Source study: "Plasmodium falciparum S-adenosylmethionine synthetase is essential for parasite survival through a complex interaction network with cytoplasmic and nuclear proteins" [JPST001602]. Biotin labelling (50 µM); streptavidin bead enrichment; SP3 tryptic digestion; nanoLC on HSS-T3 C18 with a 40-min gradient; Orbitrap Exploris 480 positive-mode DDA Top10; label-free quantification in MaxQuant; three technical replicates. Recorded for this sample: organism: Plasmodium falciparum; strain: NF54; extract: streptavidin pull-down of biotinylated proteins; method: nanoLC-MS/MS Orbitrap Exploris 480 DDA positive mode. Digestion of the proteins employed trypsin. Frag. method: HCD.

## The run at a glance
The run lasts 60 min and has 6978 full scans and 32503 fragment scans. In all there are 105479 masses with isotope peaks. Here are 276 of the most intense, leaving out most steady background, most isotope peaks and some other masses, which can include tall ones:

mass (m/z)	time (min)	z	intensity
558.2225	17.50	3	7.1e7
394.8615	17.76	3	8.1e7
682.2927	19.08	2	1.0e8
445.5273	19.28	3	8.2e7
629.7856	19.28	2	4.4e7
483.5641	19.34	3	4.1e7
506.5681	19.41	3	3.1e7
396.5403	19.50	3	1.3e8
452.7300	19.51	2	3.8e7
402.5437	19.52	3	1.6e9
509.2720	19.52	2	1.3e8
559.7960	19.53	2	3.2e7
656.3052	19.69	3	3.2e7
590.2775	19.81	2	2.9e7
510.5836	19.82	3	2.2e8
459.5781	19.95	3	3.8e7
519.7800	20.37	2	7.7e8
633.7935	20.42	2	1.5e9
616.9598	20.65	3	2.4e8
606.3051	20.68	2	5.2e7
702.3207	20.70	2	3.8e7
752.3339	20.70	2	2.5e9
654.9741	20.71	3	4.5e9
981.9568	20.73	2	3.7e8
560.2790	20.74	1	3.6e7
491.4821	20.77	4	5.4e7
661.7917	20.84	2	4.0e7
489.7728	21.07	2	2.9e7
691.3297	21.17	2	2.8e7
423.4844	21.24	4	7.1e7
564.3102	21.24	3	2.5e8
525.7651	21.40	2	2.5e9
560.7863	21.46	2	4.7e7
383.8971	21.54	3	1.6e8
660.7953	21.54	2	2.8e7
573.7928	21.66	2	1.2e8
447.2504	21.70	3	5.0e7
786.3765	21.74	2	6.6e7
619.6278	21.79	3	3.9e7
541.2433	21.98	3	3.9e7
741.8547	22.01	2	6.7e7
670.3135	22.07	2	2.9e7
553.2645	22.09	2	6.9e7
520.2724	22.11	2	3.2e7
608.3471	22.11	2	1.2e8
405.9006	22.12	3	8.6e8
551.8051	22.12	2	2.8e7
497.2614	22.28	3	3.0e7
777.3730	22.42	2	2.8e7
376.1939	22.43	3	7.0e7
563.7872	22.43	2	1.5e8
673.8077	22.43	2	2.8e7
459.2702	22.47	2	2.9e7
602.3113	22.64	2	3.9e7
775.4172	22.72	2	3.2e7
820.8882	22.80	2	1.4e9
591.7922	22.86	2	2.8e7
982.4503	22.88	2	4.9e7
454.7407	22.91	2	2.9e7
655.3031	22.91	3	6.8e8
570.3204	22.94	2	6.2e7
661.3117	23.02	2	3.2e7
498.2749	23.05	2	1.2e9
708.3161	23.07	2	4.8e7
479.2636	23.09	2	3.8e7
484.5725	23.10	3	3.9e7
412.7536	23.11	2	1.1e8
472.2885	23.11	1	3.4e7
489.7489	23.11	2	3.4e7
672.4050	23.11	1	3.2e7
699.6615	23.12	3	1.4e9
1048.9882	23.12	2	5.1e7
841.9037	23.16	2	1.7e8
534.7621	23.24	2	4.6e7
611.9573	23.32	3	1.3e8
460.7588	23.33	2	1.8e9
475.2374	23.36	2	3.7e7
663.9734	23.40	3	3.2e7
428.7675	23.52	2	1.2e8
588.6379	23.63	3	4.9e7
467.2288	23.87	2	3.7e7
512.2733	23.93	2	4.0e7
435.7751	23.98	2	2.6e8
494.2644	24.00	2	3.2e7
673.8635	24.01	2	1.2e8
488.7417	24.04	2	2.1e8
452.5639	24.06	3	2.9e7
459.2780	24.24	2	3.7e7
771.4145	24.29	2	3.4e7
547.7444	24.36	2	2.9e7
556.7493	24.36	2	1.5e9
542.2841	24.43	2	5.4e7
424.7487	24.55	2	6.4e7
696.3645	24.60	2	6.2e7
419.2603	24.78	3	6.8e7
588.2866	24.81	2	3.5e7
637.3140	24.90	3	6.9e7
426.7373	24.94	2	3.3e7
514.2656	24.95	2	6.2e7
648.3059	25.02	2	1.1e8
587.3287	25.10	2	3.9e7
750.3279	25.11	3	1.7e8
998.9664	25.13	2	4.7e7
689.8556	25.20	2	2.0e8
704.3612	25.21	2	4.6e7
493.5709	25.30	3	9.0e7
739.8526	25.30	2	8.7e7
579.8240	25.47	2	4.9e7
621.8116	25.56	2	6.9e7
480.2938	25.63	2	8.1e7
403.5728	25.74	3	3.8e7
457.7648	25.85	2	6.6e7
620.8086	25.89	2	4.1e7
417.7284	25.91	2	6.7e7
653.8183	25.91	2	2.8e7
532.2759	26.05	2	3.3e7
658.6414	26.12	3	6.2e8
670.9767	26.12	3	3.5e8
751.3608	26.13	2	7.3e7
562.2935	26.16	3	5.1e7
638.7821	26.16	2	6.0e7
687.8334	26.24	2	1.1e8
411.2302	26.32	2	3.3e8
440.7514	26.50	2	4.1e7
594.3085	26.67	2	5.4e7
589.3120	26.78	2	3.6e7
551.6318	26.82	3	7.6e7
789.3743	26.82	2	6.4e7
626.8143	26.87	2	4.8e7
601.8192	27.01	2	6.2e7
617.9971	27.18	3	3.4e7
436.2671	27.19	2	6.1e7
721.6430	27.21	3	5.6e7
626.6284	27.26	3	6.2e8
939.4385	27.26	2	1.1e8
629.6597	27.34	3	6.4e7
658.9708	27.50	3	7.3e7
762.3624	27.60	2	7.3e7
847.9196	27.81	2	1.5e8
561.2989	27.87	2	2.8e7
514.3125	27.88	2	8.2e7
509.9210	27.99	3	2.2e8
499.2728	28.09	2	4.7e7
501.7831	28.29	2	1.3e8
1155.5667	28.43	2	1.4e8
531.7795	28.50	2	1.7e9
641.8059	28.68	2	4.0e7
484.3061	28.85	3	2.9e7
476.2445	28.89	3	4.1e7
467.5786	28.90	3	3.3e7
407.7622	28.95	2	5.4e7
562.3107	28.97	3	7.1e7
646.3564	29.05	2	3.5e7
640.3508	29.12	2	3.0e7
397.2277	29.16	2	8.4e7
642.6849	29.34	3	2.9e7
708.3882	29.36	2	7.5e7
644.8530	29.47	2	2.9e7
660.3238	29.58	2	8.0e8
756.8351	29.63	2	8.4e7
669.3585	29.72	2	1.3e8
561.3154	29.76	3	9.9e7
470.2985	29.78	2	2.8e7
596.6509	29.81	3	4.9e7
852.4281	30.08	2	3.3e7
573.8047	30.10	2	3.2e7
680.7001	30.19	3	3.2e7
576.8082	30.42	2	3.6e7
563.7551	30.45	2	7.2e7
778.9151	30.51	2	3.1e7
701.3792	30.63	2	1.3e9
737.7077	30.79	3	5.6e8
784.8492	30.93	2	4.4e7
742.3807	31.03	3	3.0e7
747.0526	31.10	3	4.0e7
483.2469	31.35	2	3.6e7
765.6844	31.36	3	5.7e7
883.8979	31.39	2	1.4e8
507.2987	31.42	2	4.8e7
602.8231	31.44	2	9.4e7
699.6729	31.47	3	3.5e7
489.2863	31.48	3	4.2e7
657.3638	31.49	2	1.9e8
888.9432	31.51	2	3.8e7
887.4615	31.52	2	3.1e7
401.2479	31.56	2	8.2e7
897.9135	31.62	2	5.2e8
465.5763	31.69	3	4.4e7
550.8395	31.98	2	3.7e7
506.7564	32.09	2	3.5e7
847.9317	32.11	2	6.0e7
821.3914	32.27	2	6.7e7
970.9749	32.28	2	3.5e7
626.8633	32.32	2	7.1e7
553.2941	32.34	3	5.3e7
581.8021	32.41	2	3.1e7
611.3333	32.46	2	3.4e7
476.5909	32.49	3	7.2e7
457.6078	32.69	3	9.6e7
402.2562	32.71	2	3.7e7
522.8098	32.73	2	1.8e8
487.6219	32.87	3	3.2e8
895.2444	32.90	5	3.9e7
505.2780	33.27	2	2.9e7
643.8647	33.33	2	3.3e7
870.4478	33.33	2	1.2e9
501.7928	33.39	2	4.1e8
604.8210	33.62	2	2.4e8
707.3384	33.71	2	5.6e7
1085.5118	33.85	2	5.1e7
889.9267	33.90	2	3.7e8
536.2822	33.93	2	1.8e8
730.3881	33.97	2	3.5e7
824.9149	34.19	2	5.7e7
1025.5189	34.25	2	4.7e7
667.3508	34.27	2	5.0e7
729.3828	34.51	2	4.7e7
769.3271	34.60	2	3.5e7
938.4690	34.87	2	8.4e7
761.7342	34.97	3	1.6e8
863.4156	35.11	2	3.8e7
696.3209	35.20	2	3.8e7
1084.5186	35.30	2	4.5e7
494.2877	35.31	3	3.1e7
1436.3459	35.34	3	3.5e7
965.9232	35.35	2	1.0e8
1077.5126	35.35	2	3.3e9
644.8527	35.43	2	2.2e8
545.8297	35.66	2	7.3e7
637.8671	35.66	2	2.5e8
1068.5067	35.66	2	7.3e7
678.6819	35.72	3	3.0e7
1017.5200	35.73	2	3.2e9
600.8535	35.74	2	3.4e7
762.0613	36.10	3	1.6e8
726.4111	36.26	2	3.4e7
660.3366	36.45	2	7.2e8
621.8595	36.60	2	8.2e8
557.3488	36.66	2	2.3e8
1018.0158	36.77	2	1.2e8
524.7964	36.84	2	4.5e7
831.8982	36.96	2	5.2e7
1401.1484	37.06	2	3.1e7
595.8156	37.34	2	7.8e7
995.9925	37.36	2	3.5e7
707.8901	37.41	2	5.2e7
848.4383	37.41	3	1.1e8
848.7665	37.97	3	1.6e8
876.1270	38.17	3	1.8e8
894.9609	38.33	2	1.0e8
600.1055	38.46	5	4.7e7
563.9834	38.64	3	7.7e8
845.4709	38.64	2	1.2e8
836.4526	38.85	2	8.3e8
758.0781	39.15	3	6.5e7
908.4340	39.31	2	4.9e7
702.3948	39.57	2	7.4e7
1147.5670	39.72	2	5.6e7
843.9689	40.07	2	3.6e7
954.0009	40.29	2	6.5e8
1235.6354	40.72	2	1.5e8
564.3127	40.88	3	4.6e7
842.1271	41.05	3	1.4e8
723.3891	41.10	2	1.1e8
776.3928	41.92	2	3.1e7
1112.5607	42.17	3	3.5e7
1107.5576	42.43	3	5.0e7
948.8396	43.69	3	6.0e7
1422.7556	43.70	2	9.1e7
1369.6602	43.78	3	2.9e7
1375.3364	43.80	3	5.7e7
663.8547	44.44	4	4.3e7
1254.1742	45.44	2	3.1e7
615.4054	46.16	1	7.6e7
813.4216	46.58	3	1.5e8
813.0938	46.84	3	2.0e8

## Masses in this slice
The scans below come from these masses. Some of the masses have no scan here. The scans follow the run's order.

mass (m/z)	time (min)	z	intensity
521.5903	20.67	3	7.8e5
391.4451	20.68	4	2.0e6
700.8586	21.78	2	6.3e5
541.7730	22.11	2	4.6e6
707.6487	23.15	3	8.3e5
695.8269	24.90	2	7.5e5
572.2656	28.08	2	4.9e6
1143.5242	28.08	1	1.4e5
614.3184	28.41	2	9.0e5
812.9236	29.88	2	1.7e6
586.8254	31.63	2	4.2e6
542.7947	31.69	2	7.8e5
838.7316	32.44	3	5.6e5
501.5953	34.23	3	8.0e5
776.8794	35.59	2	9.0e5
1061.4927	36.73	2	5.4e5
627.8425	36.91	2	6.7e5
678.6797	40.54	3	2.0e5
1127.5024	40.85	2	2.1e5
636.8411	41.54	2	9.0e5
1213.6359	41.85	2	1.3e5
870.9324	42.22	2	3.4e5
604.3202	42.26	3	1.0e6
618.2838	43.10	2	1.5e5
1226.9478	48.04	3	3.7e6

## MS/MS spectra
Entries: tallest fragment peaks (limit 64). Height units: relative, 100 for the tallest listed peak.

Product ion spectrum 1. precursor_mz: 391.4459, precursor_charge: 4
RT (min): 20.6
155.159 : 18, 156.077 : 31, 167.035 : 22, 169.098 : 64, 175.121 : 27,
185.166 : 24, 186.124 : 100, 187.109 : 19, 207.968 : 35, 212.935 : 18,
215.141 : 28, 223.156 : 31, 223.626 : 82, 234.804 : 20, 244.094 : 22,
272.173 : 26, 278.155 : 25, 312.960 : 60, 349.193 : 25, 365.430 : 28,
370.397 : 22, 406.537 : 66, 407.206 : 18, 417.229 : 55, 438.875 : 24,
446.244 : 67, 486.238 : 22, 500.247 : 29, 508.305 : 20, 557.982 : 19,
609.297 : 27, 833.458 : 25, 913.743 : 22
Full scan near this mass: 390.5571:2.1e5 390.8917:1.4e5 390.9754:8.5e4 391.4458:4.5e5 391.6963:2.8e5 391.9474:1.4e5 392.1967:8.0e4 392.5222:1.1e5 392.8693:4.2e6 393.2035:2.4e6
Sequences that fit:
- NVDQC[+57.0215]IHIHPAMK	90%
Identified fragments: {"a2": 186.12, "y4^2": 223.63, "y4": 446.24, "y7^2": 417.23, "y10-17^2": 609.30, "y7": 833.46, "y3": 349.19, "y2": 278.16}

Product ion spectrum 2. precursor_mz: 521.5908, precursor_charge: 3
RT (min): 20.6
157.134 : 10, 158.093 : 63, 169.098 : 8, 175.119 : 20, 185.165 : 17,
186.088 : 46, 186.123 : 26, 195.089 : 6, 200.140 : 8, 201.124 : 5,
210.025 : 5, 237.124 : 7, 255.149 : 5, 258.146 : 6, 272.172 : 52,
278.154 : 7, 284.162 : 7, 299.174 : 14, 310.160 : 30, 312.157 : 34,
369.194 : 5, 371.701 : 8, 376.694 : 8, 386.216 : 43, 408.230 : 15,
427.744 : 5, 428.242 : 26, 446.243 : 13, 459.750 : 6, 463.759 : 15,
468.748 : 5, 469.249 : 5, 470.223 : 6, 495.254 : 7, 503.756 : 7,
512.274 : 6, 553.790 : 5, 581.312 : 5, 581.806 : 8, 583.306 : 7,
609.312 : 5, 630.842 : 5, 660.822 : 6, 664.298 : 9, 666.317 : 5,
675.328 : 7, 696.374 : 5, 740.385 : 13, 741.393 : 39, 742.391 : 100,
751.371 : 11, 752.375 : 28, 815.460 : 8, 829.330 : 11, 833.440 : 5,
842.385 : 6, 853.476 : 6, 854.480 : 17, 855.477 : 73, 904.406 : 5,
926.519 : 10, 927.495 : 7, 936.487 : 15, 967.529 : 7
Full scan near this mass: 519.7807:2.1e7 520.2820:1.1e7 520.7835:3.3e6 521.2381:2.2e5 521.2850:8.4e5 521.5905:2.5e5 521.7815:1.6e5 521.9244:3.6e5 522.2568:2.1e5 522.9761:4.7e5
The same neutral mass as scan 1, at another charge and at about the same time. Shared peaks include scan 1's y2, y4 and y7.
Sequences that fit:
- NVDQC[+57.0215]IHIHPAMK	90%
Identified fragments: {"a2": 186.12, "y4": 446.24, "y11^2": 675.33, "y5": 583.31, "y2": 278.15, "y6": 696.37, "y11-18^2": 666.32, "y7": 833.44, "y9^2": 553.79}

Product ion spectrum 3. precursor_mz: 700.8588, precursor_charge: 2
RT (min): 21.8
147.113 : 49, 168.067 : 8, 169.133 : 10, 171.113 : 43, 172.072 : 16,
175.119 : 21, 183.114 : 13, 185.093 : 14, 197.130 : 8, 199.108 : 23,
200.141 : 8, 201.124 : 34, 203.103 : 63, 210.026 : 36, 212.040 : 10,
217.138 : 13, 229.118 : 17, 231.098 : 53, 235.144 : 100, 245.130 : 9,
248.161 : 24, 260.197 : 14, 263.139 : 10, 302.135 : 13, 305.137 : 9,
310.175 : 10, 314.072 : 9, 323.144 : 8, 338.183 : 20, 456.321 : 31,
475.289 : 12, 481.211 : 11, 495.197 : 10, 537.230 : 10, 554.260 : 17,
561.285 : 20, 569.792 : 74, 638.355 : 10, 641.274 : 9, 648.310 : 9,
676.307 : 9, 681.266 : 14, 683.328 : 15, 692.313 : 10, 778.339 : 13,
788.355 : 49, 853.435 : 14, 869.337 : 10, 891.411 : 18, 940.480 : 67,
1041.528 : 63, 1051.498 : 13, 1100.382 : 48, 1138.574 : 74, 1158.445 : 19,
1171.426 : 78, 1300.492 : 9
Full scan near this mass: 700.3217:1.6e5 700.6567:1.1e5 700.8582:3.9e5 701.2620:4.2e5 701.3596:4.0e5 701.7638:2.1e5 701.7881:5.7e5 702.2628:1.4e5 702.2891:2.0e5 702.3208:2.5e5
Sequences that fit:
- YVPTSNTYNITK	99%
Identified fragments: {"a2": 235.14, "y10^2": 569.79, "y10": 1138.57, "y8": 940.48, "y9": 1041.53, "y1": 147.11, "y2": 248.16, "y7": 853.44, "y4": 475.29, "b2": 263.14, "y5": 638.36, "b2-18": 245.13}

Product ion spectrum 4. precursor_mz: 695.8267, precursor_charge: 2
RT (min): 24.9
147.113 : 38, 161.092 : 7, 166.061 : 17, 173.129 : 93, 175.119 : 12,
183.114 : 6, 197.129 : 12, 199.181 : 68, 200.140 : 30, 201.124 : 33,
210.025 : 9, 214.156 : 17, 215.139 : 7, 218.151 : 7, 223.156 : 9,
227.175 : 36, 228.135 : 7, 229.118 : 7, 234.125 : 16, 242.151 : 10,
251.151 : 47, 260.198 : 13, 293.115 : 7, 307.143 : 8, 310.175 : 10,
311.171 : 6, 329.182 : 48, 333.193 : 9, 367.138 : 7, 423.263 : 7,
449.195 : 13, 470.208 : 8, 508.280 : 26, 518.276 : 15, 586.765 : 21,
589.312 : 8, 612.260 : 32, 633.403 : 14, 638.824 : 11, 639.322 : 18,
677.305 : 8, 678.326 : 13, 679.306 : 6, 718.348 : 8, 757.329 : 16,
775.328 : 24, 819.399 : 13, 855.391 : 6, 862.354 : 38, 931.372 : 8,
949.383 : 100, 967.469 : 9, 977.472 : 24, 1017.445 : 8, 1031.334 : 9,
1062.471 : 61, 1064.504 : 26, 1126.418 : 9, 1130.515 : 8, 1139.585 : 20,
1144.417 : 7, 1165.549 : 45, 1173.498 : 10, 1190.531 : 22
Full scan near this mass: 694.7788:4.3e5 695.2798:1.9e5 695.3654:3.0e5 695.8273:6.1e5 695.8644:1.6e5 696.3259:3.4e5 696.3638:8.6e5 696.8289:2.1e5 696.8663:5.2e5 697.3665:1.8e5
Sequences that fit:
- SIQLSSYYC[+57.0215]NR	99%
Identified fragments: {"y7": 949.38, "a2": 173.13, "y8": 1062.47, "b3": 329.18, "y6": 862.35, "b2": 201.12, "y4": 612.26, "y5": 775.33, "y9": 1190.53, "y9-18^2": 586.77, "internal-IQ-28": 214.16, "y3": 449.20, "y1": 175.12, "internal-IQ": 242.15, "y9-17": 1173.50, "y7-18": 931.37, "b3-18": 311.17, "b2-18": 183.11}

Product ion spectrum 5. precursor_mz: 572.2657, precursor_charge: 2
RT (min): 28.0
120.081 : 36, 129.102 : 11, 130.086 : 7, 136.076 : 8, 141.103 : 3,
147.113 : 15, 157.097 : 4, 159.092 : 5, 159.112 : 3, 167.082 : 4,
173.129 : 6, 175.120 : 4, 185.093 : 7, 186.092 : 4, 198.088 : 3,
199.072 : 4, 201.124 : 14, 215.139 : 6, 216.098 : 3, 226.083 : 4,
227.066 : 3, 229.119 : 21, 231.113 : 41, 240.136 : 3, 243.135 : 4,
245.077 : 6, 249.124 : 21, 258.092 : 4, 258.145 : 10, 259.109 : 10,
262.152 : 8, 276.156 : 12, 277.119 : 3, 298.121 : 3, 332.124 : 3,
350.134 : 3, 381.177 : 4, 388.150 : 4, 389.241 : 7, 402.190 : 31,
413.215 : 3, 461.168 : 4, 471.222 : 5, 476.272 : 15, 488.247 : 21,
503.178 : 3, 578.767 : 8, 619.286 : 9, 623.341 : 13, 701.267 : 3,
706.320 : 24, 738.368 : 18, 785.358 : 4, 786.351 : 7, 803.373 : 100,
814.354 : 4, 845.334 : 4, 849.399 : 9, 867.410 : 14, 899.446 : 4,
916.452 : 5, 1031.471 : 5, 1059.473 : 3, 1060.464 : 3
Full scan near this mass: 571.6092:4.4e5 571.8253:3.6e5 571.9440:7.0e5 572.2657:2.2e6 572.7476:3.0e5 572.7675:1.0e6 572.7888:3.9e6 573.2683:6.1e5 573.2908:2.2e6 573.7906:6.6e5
Sequences that fit:
- EFEDFSLEK	99%
Identified fragments: {"imm F": 120.08, "a2": 249.12, "y6": 738.37, "y4": 476.27, "y1": 147.11, "y7": 867.41, "y5": 623.34, "y2": 276.16, "y1-18": 129.10, "y2-18": 258.15, "b2-18": 259.11, "y7-18": 849.40, "y1-17": 130.09, "y3": 389.24, "b3-18": 388.15, "b2": 277.12, "b4-18": 503.18, "internal-DFS-18": 332.12, "internal-DFS": 350.13}
Likely co-fragmented peptide: LDIPSMPESR, charge 2, m/z 572.79; its peaks: y1 175.12, b2 229.12, y2 262.15, y4 488.25, y5 619.29, y6 706.32, y7 803.37, y8 916.45

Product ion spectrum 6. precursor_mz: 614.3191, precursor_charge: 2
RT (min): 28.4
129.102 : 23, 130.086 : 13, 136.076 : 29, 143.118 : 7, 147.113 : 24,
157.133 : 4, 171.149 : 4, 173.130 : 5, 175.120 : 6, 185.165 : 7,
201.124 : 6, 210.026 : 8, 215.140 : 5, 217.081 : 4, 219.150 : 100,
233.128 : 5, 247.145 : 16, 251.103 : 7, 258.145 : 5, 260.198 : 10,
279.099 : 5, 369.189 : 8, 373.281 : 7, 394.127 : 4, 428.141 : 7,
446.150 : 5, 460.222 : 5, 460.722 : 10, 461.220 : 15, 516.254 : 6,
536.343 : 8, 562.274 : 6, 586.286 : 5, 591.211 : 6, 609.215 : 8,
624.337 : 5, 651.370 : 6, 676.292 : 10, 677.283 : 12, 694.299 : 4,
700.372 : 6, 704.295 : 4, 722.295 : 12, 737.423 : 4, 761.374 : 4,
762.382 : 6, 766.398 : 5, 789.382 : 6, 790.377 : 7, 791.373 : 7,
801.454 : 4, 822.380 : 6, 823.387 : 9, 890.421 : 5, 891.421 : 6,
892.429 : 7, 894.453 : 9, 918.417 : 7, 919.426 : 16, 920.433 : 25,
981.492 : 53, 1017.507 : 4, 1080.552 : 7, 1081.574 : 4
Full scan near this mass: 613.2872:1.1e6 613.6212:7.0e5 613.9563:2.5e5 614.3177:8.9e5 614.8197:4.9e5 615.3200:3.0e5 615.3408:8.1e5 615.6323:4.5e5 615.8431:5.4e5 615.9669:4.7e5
Sequences that fit:
- FVSGADDYLIK	99%
Identified fragments: {"a2": 219.15, "y9": 981.49, "imm Y": 136.08, "y1": 147.11, "y1-18": 129.10, "b2": 247.15, "y1-17": 130.09, "y2": 260.20, "y8": 894.45, "y4": 536.34, "y3": 373.28, "y10": 1080.55, "internal-DY-28": 251.10, "y5": 651.37, "y6": 766.40, "internal-DY": 279.10, "internal-DDY": 394.13}

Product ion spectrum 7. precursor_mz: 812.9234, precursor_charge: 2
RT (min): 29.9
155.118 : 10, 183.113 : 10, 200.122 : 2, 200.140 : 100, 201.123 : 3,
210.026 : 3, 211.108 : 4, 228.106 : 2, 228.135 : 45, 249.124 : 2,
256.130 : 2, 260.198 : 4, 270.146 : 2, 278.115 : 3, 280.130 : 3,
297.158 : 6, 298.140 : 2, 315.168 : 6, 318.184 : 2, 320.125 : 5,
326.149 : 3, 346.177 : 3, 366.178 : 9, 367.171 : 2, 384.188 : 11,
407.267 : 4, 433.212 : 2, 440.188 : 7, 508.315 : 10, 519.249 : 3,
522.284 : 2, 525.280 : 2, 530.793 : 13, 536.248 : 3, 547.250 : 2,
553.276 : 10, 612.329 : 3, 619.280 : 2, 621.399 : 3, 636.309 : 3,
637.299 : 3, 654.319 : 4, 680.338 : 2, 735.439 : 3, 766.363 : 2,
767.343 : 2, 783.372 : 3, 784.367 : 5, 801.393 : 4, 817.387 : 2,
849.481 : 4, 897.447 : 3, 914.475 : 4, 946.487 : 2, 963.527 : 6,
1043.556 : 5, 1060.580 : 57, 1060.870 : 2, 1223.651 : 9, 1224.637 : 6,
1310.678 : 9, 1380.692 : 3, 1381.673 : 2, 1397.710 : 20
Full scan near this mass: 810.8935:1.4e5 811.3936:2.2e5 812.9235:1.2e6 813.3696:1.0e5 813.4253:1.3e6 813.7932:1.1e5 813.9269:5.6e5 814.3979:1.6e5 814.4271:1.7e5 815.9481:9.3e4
Sequences that fit:
- NISSYPNNNITFIK	99%
Identified fragments: {"a2": 200.14, "y9": 1060.58, "b2": 228.14, "y12": 1397.71, "y9^2": 530.79, "b4-18": 384.19, "internal-PNNNI": 553.28, "y4": 508.32, "internal-IS-18": 183.11, "y11": 1310.68, "y10": 1223.65, "internal-PNNN": 440.19, "b3": 315.17, "b3-18": 297.16, "y8": 963.53, "y9-17": 1043.56, "y2": 260.20, "y7": 849.48, "y3": 407.27, "internal-PNNNIT": 654.32, "b2-17": 211.11, "y12-17": 1380.69, "internal-PNN": 326.15, "y6": 735.44, "y5": 621.40, "y10^2": 612.33, "internal-IS": 201.12, "b5-18": 547.25, "b3-17": 298.14, "y9-17^2": 522.28, "internal-TF": 249.12}

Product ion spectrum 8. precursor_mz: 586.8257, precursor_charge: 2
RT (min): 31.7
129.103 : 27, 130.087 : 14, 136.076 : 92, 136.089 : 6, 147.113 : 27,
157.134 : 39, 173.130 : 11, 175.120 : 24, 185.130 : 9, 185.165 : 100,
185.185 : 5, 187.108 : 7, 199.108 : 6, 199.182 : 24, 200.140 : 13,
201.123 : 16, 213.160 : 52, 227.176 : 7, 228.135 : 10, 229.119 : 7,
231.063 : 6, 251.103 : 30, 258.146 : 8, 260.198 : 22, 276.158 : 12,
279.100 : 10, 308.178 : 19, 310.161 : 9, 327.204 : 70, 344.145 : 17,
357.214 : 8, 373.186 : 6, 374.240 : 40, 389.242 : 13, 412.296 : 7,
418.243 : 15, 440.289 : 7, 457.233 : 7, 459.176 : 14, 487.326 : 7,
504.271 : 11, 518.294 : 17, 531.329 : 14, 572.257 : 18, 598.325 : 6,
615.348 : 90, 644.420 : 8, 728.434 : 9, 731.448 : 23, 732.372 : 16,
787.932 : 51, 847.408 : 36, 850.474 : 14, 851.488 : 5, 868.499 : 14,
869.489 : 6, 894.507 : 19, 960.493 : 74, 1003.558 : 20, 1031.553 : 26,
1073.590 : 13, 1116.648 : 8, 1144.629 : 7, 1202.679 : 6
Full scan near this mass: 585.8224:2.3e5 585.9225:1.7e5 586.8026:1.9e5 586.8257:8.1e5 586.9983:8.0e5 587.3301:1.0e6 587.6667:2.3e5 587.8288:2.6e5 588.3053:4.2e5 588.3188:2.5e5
Sequences that fit:
- VLLDDIDIEK	99%
Identified fragments: {"a2": 185.17, "y8": 960.49, "b2": 213.16, "y7": 847.41, "y1-18": 129.10, "y1": 147.11, "internal-LDD": 344.15, "y6": 732.37, "y1-17": 130.09, "internal-DDID": 459.18, "y3": 389.24, "y9": 1073.59, "y2": 276.16, "y4": 504.27, "y2-18": 258.15, "internal-LLDD": 457.23}
Likely co-fragmented peptide: ALSERPLTYLPTIER, charge 3, m/z 587.00; its peaks: y1 175.12, b2 185.13, y4 518.29, y5 615.35, y6 728.43, b8 868.50, b9 1031.55, y10 1202.68

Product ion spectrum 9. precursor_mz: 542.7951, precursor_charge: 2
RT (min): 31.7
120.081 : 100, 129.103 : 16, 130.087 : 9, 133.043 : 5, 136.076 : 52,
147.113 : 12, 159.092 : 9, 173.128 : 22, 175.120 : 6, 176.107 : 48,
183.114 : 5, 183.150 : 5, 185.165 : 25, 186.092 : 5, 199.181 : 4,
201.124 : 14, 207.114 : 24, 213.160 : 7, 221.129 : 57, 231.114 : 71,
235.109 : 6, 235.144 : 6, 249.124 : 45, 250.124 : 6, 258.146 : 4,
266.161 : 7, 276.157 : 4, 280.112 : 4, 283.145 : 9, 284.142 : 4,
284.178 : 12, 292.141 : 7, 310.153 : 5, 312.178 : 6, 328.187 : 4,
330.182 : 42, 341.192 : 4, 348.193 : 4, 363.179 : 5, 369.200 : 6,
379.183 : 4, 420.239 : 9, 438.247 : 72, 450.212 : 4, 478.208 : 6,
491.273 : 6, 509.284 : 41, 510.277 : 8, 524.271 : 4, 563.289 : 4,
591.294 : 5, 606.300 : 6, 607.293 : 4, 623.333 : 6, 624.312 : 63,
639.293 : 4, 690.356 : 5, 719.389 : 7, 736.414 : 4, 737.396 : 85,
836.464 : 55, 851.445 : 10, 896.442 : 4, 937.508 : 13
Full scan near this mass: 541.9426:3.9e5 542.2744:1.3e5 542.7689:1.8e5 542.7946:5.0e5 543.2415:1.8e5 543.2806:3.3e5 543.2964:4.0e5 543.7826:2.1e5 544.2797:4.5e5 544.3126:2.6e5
Sequences that fit:
- FTVIDAPGHK	99%
Identified fragments: {"imm F": 120.08, "y7": 737.40, "y4": 438.25, "b2-18": 231.11, "y6": 624.31, "a2": 221.13, "y8": 836.46, "b2": 249.12, "b3-18": 330.18, "y5": 509.28, "internal-VI-28": 185.17, "internal-TV-28": 173.13, "y1-18": 129.10, "internal-TV": 201.12, "y9": 937.51, "y1": 147.11, "y1-17": 130.09, "y4-18": 420.24, "y7-18": 719.39, "internal-PGH": 292.14, "y2-18": 266.16, "internal-VI": 213.16, "y6-18": 606.30, "y7^2": 369.20, "internal-APGH": 363.18, "internal-TV-18": 183.11, "y3": 341.19, "internal-VID": 328.19, "b3": 348.19}

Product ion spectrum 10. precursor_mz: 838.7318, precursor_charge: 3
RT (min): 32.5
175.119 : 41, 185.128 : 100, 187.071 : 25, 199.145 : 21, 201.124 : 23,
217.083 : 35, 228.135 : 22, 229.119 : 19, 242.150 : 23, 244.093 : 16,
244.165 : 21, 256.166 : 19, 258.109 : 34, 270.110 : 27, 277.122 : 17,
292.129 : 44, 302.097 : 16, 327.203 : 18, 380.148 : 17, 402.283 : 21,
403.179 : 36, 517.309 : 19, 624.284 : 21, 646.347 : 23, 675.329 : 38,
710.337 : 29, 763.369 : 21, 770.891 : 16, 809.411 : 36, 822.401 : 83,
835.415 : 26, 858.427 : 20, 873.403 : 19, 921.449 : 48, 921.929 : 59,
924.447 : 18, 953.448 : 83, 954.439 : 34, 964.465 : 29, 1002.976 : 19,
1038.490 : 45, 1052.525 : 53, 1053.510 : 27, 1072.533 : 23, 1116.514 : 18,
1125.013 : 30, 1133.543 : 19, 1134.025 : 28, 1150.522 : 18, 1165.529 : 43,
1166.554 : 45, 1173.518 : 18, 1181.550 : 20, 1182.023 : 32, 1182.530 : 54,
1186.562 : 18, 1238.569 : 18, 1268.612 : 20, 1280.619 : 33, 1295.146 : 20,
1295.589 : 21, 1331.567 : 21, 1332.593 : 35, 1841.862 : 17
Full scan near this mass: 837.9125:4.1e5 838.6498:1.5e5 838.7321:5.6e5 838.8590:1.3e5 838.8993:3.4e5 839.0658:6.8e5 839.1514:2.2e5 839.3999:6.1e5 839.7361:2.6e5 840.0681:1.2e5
Sequences that fit:
- ALGEDTPFTHISGSEVYSLEM[+15.9949]SK	90%
Identified fragments: {"b2": 185.13, "y21^2": 1165.53, "y12": 1332.59, "y6": 710.34, "y17^2": 964.47, "b3": 242.15, "b19^2": 1002.98, "y7": 873.40}
Likely co-fragmented peptide: VVQEETKEENFEVMFNDDALK, charge 3, m/z 838.73; its peaks: b2 199.15, b3 327.20, y6 675.33, y7 822.40, y10 1181.55, b10 1186.56

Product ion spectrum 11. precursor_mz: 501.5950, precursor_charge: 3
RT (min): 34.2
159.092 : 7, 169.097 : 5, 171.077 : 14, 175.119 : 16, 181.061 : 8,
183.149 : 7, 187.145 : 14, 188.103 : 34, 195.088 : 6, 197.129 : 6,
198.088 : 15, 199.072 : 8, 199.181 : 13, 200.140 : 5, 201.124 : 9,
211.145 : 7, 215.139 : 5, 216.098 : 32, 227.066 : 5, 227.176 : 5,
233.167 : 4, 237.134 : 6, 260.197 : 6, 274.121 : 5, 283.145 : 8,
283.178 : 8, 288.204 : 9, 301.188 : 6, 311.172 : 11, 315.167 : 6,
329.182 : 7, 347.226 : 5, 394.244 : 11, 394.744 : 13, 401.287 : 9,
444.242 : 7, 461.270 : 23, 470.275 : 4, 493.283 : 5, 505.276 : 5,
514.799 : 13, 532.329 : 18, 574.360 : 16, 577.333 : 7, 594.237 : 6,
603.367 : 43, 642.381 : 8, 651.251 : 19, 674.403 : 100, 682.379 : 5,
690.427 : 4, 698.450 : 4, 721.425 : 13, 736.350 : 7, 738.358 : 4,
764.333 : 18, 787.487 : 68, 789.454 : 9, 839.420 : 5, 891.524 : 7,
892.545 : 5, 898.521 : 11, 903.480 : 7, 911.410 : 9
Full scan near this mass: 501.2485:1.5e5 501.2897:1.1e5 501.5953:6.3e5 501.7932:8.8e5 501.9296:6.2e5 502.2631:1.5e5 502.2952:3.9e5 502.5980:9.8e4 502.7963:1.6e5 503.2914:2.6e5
Sequences that fit:
- EDMVHGLFLNSIK	99%
Identified fragments: {"y4": 461.27, "b6-18": 651.25, "b7-18": 764.33, "y5": 574.36, "y9^2": 514.80, "y6": 721.43, "b8-18": 911.41, "y8": 891.52, "y4-17": 444.24, "y2": 260.20, "b5-18": 594.24, "b2-18": 227.07, "y3": 347.23}
Likely co-fragmented peptide: NTLAAMLIR, charge 2, m/z 501.79; its peaks: y1 175.12, b2 216.10, y2 288.20, b3 329.18, y3 401.29, y4 532.33, y5 603.37, y6 674.40, y7 787.49

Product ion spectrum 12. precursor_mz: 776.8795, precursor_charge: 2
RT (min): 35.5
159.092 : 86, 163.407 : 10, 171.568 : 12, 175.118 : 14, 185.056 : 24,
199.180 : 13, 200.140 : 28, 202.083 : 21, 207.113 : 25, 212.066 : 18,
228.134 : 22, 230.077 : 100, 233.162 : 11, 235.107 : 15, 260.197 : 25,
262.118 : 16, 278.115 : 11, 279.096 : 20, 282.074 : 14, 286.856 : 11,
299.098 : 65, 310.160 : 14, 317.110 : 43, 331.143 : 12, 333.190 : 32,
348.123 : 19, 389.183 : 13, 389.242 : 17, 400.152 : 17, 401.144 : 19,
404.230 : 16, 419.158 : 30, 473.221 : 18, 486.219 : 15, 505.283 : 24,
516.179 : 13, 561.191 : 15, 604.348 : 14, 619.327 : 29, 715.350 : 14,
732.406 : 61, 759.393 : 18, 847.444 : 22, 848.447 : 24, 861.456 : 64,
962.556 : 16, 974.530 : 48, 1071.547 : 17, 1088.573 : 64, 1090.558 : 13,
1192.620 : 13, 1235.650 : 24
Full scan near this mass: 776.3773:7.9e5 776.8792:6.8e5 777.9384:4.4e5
Sequences that fit:
- DNSFNLELNNMIK picked at isotope +1	99%
Identified fragments: {"b2": 230.08, "b3-18": 299.10, "y7": 861.46, "y9": 1088.57, "y6": 732.41, "y8": 974.53, "b3": 317.11, "y5": 619.33, "internal-NL-28": 200.14, "internal-SF-28": 207.11, "y2": 260.20, "y4": 505.28, "y10": 1235.65, "internal-NL": 228.13, "a2": 202.08, "internal-LNNM": 473.22, "b2-18": 212.07, "y9-17": 1071.55, "internal-FN": 262.12, "b5-17": 561.19, "internal-SF": 235.11}

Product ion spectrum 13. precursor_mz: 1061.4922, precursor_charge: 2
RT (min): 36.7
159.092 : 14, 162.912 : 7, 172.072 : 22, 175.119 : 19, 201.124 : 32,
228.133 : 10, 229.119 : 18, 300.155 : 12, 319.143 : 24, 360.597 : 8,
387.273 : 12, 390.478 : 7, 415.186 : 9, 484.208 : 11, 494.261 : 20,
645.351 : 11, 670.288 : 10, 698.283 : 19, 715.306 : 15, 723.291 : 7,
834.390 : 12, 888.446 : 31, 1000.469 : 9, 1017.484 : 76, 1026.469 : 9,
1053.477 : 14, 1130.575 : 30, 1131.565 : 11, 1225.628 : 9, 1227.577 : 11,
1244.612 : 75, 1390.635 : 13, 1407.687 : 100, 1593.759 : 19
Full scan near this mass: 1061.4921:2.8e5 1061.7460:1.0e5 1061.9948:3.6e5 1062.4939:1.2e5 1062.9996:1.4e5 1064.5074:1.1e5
Sequences that fit:
- DLADNWYNIENEEEVLR	99%
Identified fragments: {"y11": 1407.69, "y8": 1017.48, "y10": 1244.61, "a2": 201.12, "y7": 888.45, "y9": 1130.58, "y1": 175.12, "b6-17": 698.28, "y12": 1593.76, "b2": 229.12, "b6": 715.31, "imm W": 159.09, "y11-17": 1390.64, "b3": 300.16, "y3": 387.27, "y10-17": 1227.58, "y5": 645.35, "internal-NI": 228.13, "y8-17": 1000.47, "b4": 415.19}

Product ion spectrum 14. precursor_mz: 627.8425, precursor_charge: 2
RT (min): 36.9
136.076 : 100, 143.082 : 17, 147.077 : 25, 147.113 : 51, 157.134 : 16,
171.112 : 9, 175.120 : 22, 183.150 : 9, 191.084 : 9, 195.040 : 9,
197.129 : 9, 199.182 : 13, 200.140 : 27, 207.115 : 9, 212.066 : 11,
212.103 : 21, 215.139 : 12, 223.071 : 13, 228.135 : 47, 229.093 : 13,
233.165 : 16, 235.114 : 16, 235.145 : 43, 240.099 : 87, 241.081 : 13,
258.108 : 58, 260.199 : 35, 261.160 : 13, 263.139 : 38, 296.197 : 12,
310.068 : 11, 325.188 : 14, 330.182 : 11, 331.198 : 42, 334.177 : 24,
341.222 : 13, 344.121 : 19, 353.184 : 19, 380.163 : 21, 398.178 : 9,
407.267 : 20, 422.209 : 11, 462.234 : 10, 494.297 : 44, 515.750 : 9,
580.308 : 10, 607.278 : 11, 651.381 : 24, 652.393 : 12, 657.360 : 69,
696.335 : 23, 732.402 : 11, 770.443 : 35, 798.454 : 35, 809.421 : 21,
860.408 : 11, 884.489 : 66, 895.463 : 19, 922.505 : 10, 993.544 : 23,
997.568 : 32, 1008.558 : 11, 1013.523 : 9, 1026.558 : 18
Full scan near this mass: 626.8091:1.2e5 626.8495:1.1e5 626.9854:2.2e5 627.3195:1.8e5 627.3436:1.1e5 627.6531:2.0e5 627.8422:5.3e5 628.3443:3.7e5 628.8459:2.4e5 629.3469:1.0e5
Sequences that fit:
- EQINIYSFIK	99%
Identified fragments: {"imm Y": 136.08, "b2-18": 240.10, "y5": 657.36, "y7": 884.49, "b2": 258.11, "y1": 147.11, "internal-IN": 228.14, "y4": 494.30, "y6": 770.44, "y2": 260.20, "y8": 997.57, "internal-IN-28": 200.14, "y3": 407.27, "b3-18": 353.18, "internal-FI-28": 233.17, "b2-17": 241.08, "internal-FI": 261.16, "b5-18": 580.31}
Likely co-fragmented peptide: NNDLFSIYLR, charge 2, m/z 627.83; its peaks: y1 175.12, b2 229.09, b3 344.12, y5 651.38, y6 798.45, y8 1026.56

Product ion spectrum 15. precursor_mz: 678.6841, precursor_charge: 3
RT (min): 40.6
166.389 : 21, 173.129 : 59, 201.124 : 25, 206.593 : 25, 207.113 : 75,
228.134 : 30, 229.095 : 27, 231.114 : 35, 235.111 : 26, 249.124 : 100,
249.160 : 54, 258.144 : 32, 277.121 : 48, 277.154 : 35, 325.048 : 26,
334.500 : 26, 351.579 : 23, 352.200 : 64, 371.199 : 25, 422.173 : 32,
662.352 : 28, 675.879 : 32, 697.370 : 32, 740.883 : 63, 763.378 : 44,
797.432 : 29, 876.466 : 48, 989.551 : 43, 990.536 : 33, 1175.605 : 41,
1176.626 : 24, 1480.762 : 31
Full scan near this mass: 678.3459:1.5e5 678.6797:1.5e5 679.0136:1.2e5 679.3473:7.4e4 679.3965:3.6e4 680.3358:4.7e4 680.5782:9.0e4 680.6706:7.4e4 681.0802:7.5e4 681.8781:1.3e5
Sequences that fit:
- EFYLSFADALLTKEEEK picked at isotope +1	90%
Identified fragments: {"a2": 249.12, "internal-SF-28": 207.11, "y13^2": 740.88, "internal-LS-28": 173.13, "internal-YL-28": 249.16, "y7": 876.47, "b2": 277.12, "y6": 763.38, "y8": 989.55, "y10": 1175.61, "internal-YL": 277.15, "b3-18": 422.17, "y12^2": 697.37, "y2-18": 258.14, "y13": 1480.76, "y14^2": 797.43, "internal-SF": 235.11, "internal-LS": 201.12}

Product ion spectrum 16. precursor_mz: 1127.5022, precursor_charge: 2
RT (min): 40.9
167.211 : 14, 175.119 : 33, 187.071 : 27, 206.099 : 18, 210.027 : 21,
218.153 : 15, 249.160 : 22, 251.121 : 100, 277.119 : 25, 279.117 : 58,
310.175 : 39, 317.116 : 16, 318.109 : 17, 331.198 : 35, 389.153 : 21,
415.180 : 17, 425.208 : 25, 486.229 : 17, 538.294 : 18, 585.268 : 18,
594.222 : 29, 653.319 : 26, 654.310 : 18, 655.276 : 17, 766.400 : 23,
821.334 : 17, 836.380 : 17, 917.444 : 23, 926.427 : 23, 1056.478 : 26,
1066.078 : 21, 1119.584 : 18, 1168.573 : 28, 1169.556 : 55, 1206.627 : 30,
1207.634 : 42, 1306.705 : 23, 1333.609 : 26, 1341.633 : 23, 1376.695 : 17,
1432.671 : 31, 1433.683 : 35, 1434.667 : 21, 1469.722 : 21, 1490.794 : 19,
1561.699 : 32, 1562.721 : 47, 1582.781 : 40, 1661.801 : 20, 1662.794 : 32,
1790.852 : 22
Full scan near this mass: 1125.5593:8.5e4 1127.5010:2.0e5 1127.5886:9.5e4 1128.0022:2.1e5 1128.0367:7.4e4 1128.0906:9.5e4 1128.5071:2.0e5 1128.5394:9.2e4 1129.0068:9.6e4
Sequences that fit:
- MFEGEVETYIEC[+57.0215]LDIDYK	99%
Identified fragments: {"a2": 251.12, "b2": 279.12, "y2": 310.18, "y11 isotope": 1433.68, "y12": 1561.70, "y11": 1432.67, "b5": 594.22, "y9": 1168.57, "y5": 653.32, "y3": 425.21, "y7": 926.43, "y6": 766.40, "internal-C[+57.0215]LD": 389.15, "y4": 538.29, "internal-EGEV": 415.18}

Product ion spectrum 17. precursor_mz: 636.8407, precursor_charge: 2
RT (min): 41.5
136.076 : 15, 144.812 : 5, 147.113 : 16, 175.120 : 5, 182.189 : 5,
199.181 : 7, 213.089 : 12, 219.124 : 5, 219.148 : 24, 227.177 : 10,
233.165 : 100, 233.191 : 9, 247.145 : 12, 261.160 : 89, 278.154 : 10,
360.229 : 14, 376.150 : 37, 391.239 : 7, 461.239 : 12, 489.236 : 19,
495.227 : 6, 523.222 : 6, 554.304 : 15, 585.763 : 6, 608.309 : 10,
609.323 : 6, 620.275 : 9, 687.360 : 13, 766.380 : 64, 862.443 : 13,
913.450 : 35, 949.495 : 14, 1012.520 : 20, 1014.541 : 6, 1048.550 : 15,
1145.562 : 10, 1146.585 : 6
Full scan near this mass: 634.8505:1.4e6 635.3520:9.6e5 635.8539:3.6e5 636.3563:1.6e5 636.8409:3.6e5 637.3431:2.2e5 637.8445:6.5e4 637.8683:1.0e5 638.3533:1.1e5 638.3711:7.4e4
Sequences that fit:
- LFVFPDYIMK	99%
Identified fragments: {"a2": 233.17, "b2": 261.16, "y6": 766.38, "internal-PDY": 376.15, "y7": 913.45, "internal-FV-28": 219.15, "y8": 1012.52, "internal-PDYI": 489.24, "y1": 147.11, "y4": 554.30, "imm Y": 136.08, "b3": 360.23, "internal-FV": 247.15, "internal-PD": 213.09, "y2": 278.15, "internal-PDYIM": 620.28, "y3": 391.24, "internal-FPDY": 523.22}

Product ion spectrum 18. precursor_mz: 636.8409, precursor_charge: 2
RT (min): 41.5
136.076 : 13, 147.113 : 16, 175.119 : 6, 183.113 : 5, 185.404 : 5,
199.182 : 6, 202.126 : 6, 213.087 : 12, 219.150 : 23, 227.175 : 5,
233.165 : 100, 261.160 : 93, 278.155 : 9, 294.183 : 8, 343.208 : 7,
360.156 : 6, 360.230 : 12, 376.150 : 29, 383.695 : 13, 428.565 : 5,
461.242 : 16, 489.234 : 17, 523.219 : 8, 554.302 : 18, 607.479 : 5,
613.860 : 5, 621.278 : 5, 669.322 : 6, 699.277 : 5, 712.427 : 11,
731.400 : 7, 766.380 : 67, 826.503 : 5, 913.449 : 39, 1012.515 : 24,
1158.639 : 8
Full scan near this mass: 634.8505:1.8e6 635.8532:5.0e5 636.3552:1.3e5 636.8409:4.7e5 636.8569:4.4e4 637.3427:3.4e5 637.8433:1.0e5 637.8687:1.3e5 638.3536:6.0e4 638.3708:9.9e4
The same precursor as scan 17 and at about the same time. Recurring here: that scan's b2, b3, y1, y2, y4, y6, y7 and y8.
Sequences that fit:
- LFVFPDYIMK	99%
Identified fragments: {"a2": 233.17, "b2": 261.16, "y6": 766.38, "y7": 913.45, "internal-PDY": 376.15, "y8": 1012.52, "y4": 554.30, "internal-PDYI": 489.23, "y1": 147.11, "imm Y": 136.08, "y6^2": 383.70, "b3": 360.23, "internal-PD": 213.09, "y2": 278.16, "internal-FPDY": 523.22, "y5": 669.32, "internal-FPD": 360.16}

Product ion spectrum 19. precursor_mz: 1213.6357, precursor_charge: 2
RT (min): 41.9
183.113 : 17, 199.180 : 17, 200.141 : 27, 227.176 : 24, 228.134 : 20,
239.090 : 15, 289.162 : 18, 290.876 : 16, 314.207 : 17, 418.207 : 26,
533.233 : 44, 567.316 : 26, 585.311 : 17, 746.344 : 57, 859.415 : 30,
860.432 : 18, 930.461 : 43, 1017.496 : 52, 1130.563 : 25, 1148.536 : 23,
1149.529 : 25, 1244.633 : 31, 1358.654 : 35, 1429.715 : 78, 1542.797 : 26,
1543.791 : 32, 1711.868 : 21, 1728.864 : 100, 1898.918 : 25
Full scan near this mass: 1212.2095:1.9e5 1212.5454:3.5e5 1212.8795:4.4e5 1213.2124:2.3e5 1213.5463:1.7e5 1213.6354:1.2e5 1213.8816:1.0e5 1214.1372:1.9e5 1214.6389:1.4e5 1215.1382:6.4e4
Sequences that fit:
- ILSVDGIGEIANNLSALNVDENR	99%
Identified fragments: {"y16": 1728.86, "y13": 1429.72, "y6": 746.34, "y9": 1017.50, "y4": 533.23, "y8": 930.46, "y12": 1358.65, "y14 isotope": 1543.79, "y11": 1244.63, "y7": 859.42, "internal-NL-28": 200.14, "y14": 1542.80, "y3": 418.21, "b6-18": 567.32, "y10": 1130.56, "b2": 227.18, "internal-NL": 228.13, "y2": 289.16, "b3": 314.21, "a2": 199.18}

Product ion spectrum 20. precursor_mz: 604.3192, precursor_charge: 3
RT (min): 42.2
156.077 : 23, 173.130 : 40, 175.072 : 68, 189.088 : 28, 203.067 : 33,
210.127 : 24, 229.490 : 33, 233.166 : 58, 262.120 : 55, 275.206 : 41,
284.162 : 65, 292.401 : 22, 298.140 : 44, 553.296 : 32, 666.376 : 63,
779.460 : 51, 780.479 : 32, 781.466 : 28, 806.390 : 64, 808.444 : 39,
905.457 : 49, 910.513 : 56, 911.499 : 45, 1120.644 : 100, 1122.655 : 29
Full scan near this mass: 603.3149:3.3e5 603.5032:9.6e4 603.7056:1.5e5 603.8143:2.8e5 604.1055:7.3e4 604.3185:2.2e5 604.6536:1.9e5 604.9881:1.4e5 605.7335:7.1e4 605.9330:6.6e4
Sequences that fit:
- DSLFNNPLMILYDKK	99%
Identified fragments: {"y9": 1120.64, "a2": 175.07, "y5": 666.38, "y7": 910.51, "internal-FN": 262.12, "y6": 779.46, "b3-18": 298.14, "y2": 275.21, "b2": 203.07, "y4": 553.30}

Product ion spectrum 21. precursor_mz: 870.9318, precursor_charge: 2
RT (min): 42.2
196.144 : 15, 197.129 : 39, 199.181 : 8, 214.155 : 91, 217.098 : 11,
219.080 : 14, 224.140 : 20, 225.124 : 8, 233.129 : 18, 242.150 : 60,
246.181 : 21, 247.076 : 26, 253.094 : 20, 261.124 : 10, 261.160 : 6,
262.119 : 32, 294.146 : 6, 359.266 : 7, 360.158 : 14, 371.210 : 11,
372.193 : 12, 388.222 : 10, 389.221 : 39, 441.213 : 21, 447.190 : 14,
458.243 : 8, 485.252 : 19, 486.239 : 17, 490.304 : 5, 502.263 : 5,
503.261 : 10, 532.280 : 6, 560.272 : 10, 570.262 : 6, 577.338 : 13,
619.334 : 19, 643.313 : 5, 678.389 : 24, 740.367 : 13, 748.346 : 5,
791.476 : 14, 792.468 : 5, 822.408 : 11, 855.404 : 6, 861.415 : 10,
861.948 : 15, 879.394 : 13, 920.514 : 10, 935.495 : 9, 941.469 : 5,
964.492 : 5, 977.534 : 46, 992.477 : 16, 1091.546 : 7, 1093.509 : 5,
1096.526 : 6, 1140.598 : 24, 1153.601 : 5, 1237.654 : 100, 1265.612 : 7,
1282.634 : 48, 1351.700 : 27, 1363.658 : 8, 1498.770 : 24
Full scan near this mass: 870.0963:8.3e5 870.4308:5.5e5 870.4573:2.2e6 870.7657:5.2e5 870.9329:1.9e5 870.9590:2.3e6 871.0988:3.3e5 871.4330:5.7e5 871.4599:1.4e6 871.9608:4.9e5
Sequences that fit:
- DMLVPNNNNLFFFR	50%
Identified fragments: {"y10": 1282.63, "b2": 247.08, "b4-18": 441.21, "b3": 360.16, "a2": 219.08, "y10-17": 1265.61}
Likely co-fragmented peptide: QLFNPYGEITSMIVK, charge 2, m/z 870.46; its peaks: b2 242.15, y2 246.18, y3 359.27, b3 389.22, y4 490.30, b4 503.26, y5 577.34, y6 678.39, y8 920.51, y9 977.53, y10 1140.60, y11 1237.65, y12 1351.70, y13 1498.77

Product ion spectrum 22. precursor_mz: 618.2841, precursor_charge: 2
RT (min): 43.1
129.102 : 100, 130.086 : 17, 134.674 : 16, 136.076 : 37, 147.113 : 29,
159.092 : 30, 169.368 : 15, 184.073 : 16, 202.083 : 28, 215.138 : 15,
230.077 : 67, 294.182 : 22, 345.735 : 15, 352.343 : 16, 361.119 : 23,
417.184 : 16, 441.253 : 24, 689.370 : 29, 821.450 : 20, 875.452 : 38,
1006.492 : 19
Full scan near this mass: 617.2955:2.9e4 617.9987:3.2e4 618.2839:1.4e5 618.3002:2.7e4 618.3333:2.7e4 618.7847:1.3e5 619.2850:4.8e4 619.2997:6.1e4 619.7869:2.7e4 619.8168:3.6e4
Sequences that fit:
- NDMWTFFFK	99%
Identified fragments: {"y1-18": 129.10, "b2": 230.08, "y6": 875.45, "imm W": 159.09, "y1": 147.11, "y5": 689.37, "a2": 202.08, "y3": 441.25, "b3": 361.12, "y2": 294.18, "y7": 1006.49, "y1-17": 130.09}

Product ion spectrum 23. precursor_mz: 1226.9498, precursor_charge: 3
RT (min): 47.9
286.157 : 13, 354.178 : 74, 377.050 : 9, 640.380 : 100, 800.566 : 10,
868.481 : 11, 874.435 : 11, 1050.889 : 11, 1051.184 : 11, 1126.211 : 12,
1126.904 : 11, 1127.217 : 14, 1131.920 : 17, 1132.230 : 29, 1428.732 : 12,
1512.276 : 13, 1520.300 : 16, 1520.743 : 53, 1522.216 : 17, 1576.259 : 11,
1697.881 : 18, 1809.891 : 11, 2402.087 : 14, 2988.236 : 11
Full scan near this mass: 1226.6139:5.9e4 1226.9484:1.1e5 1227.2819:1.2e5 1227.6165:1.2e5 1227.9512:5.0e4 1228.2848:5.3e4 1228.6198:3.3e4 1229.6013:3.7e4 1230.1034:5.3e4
Sequences that fit: unassigned

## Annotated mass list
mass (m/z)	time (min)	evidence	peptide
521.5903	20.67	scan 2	NVDQC[+57.0215]IHIHPAMK
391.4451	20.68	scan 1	NVDQC[+57.0215]IHIHPAMK
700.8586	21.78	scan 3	YVPTSNTYNITK
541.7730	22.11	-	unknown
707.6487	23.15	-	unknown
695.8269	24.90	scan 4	SIQLSSYYC[+57.0215]NR
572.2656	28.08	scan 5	EFEDFSLEK
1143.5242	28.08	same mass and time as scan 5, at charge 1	EFEDFSLEK
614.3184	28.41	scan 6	FVSGADDYLIK
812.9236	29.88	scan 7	NISSYPNNNITFIK
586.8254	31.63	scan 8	VLLDDIDIEK
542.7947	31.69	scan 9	FTVIDAPGHK
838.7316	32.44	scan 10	ALGEDTPFTHISGSEVYSLEM[+15.9949]SK
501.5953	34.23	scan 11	EDMVHGLFLNSIK
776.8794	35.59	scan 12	DNSFNLELNNMIK picked at isotope +1
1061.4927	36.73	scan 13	DLADNWYNIENEEEVLR
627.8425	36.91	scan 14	EQINIYSFIK
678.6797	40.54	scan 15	EFYLSFADALLTKEEEK picked at isotope +1
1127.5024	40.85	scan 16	MFEGEVETYIEC[+57.0215]LDIDYK
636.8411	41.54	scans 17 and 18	LFVFPDYIMK
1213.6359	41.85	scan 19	ILSVDGIGEIANNLSALNVDENR
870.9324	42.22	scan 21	DMLVPNNNNLFFFR (uncertain)
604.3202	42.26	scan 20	DSLFNNPLMILYDKK
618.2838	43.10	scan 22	NDMWTFFFK
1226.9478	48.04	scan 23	unknown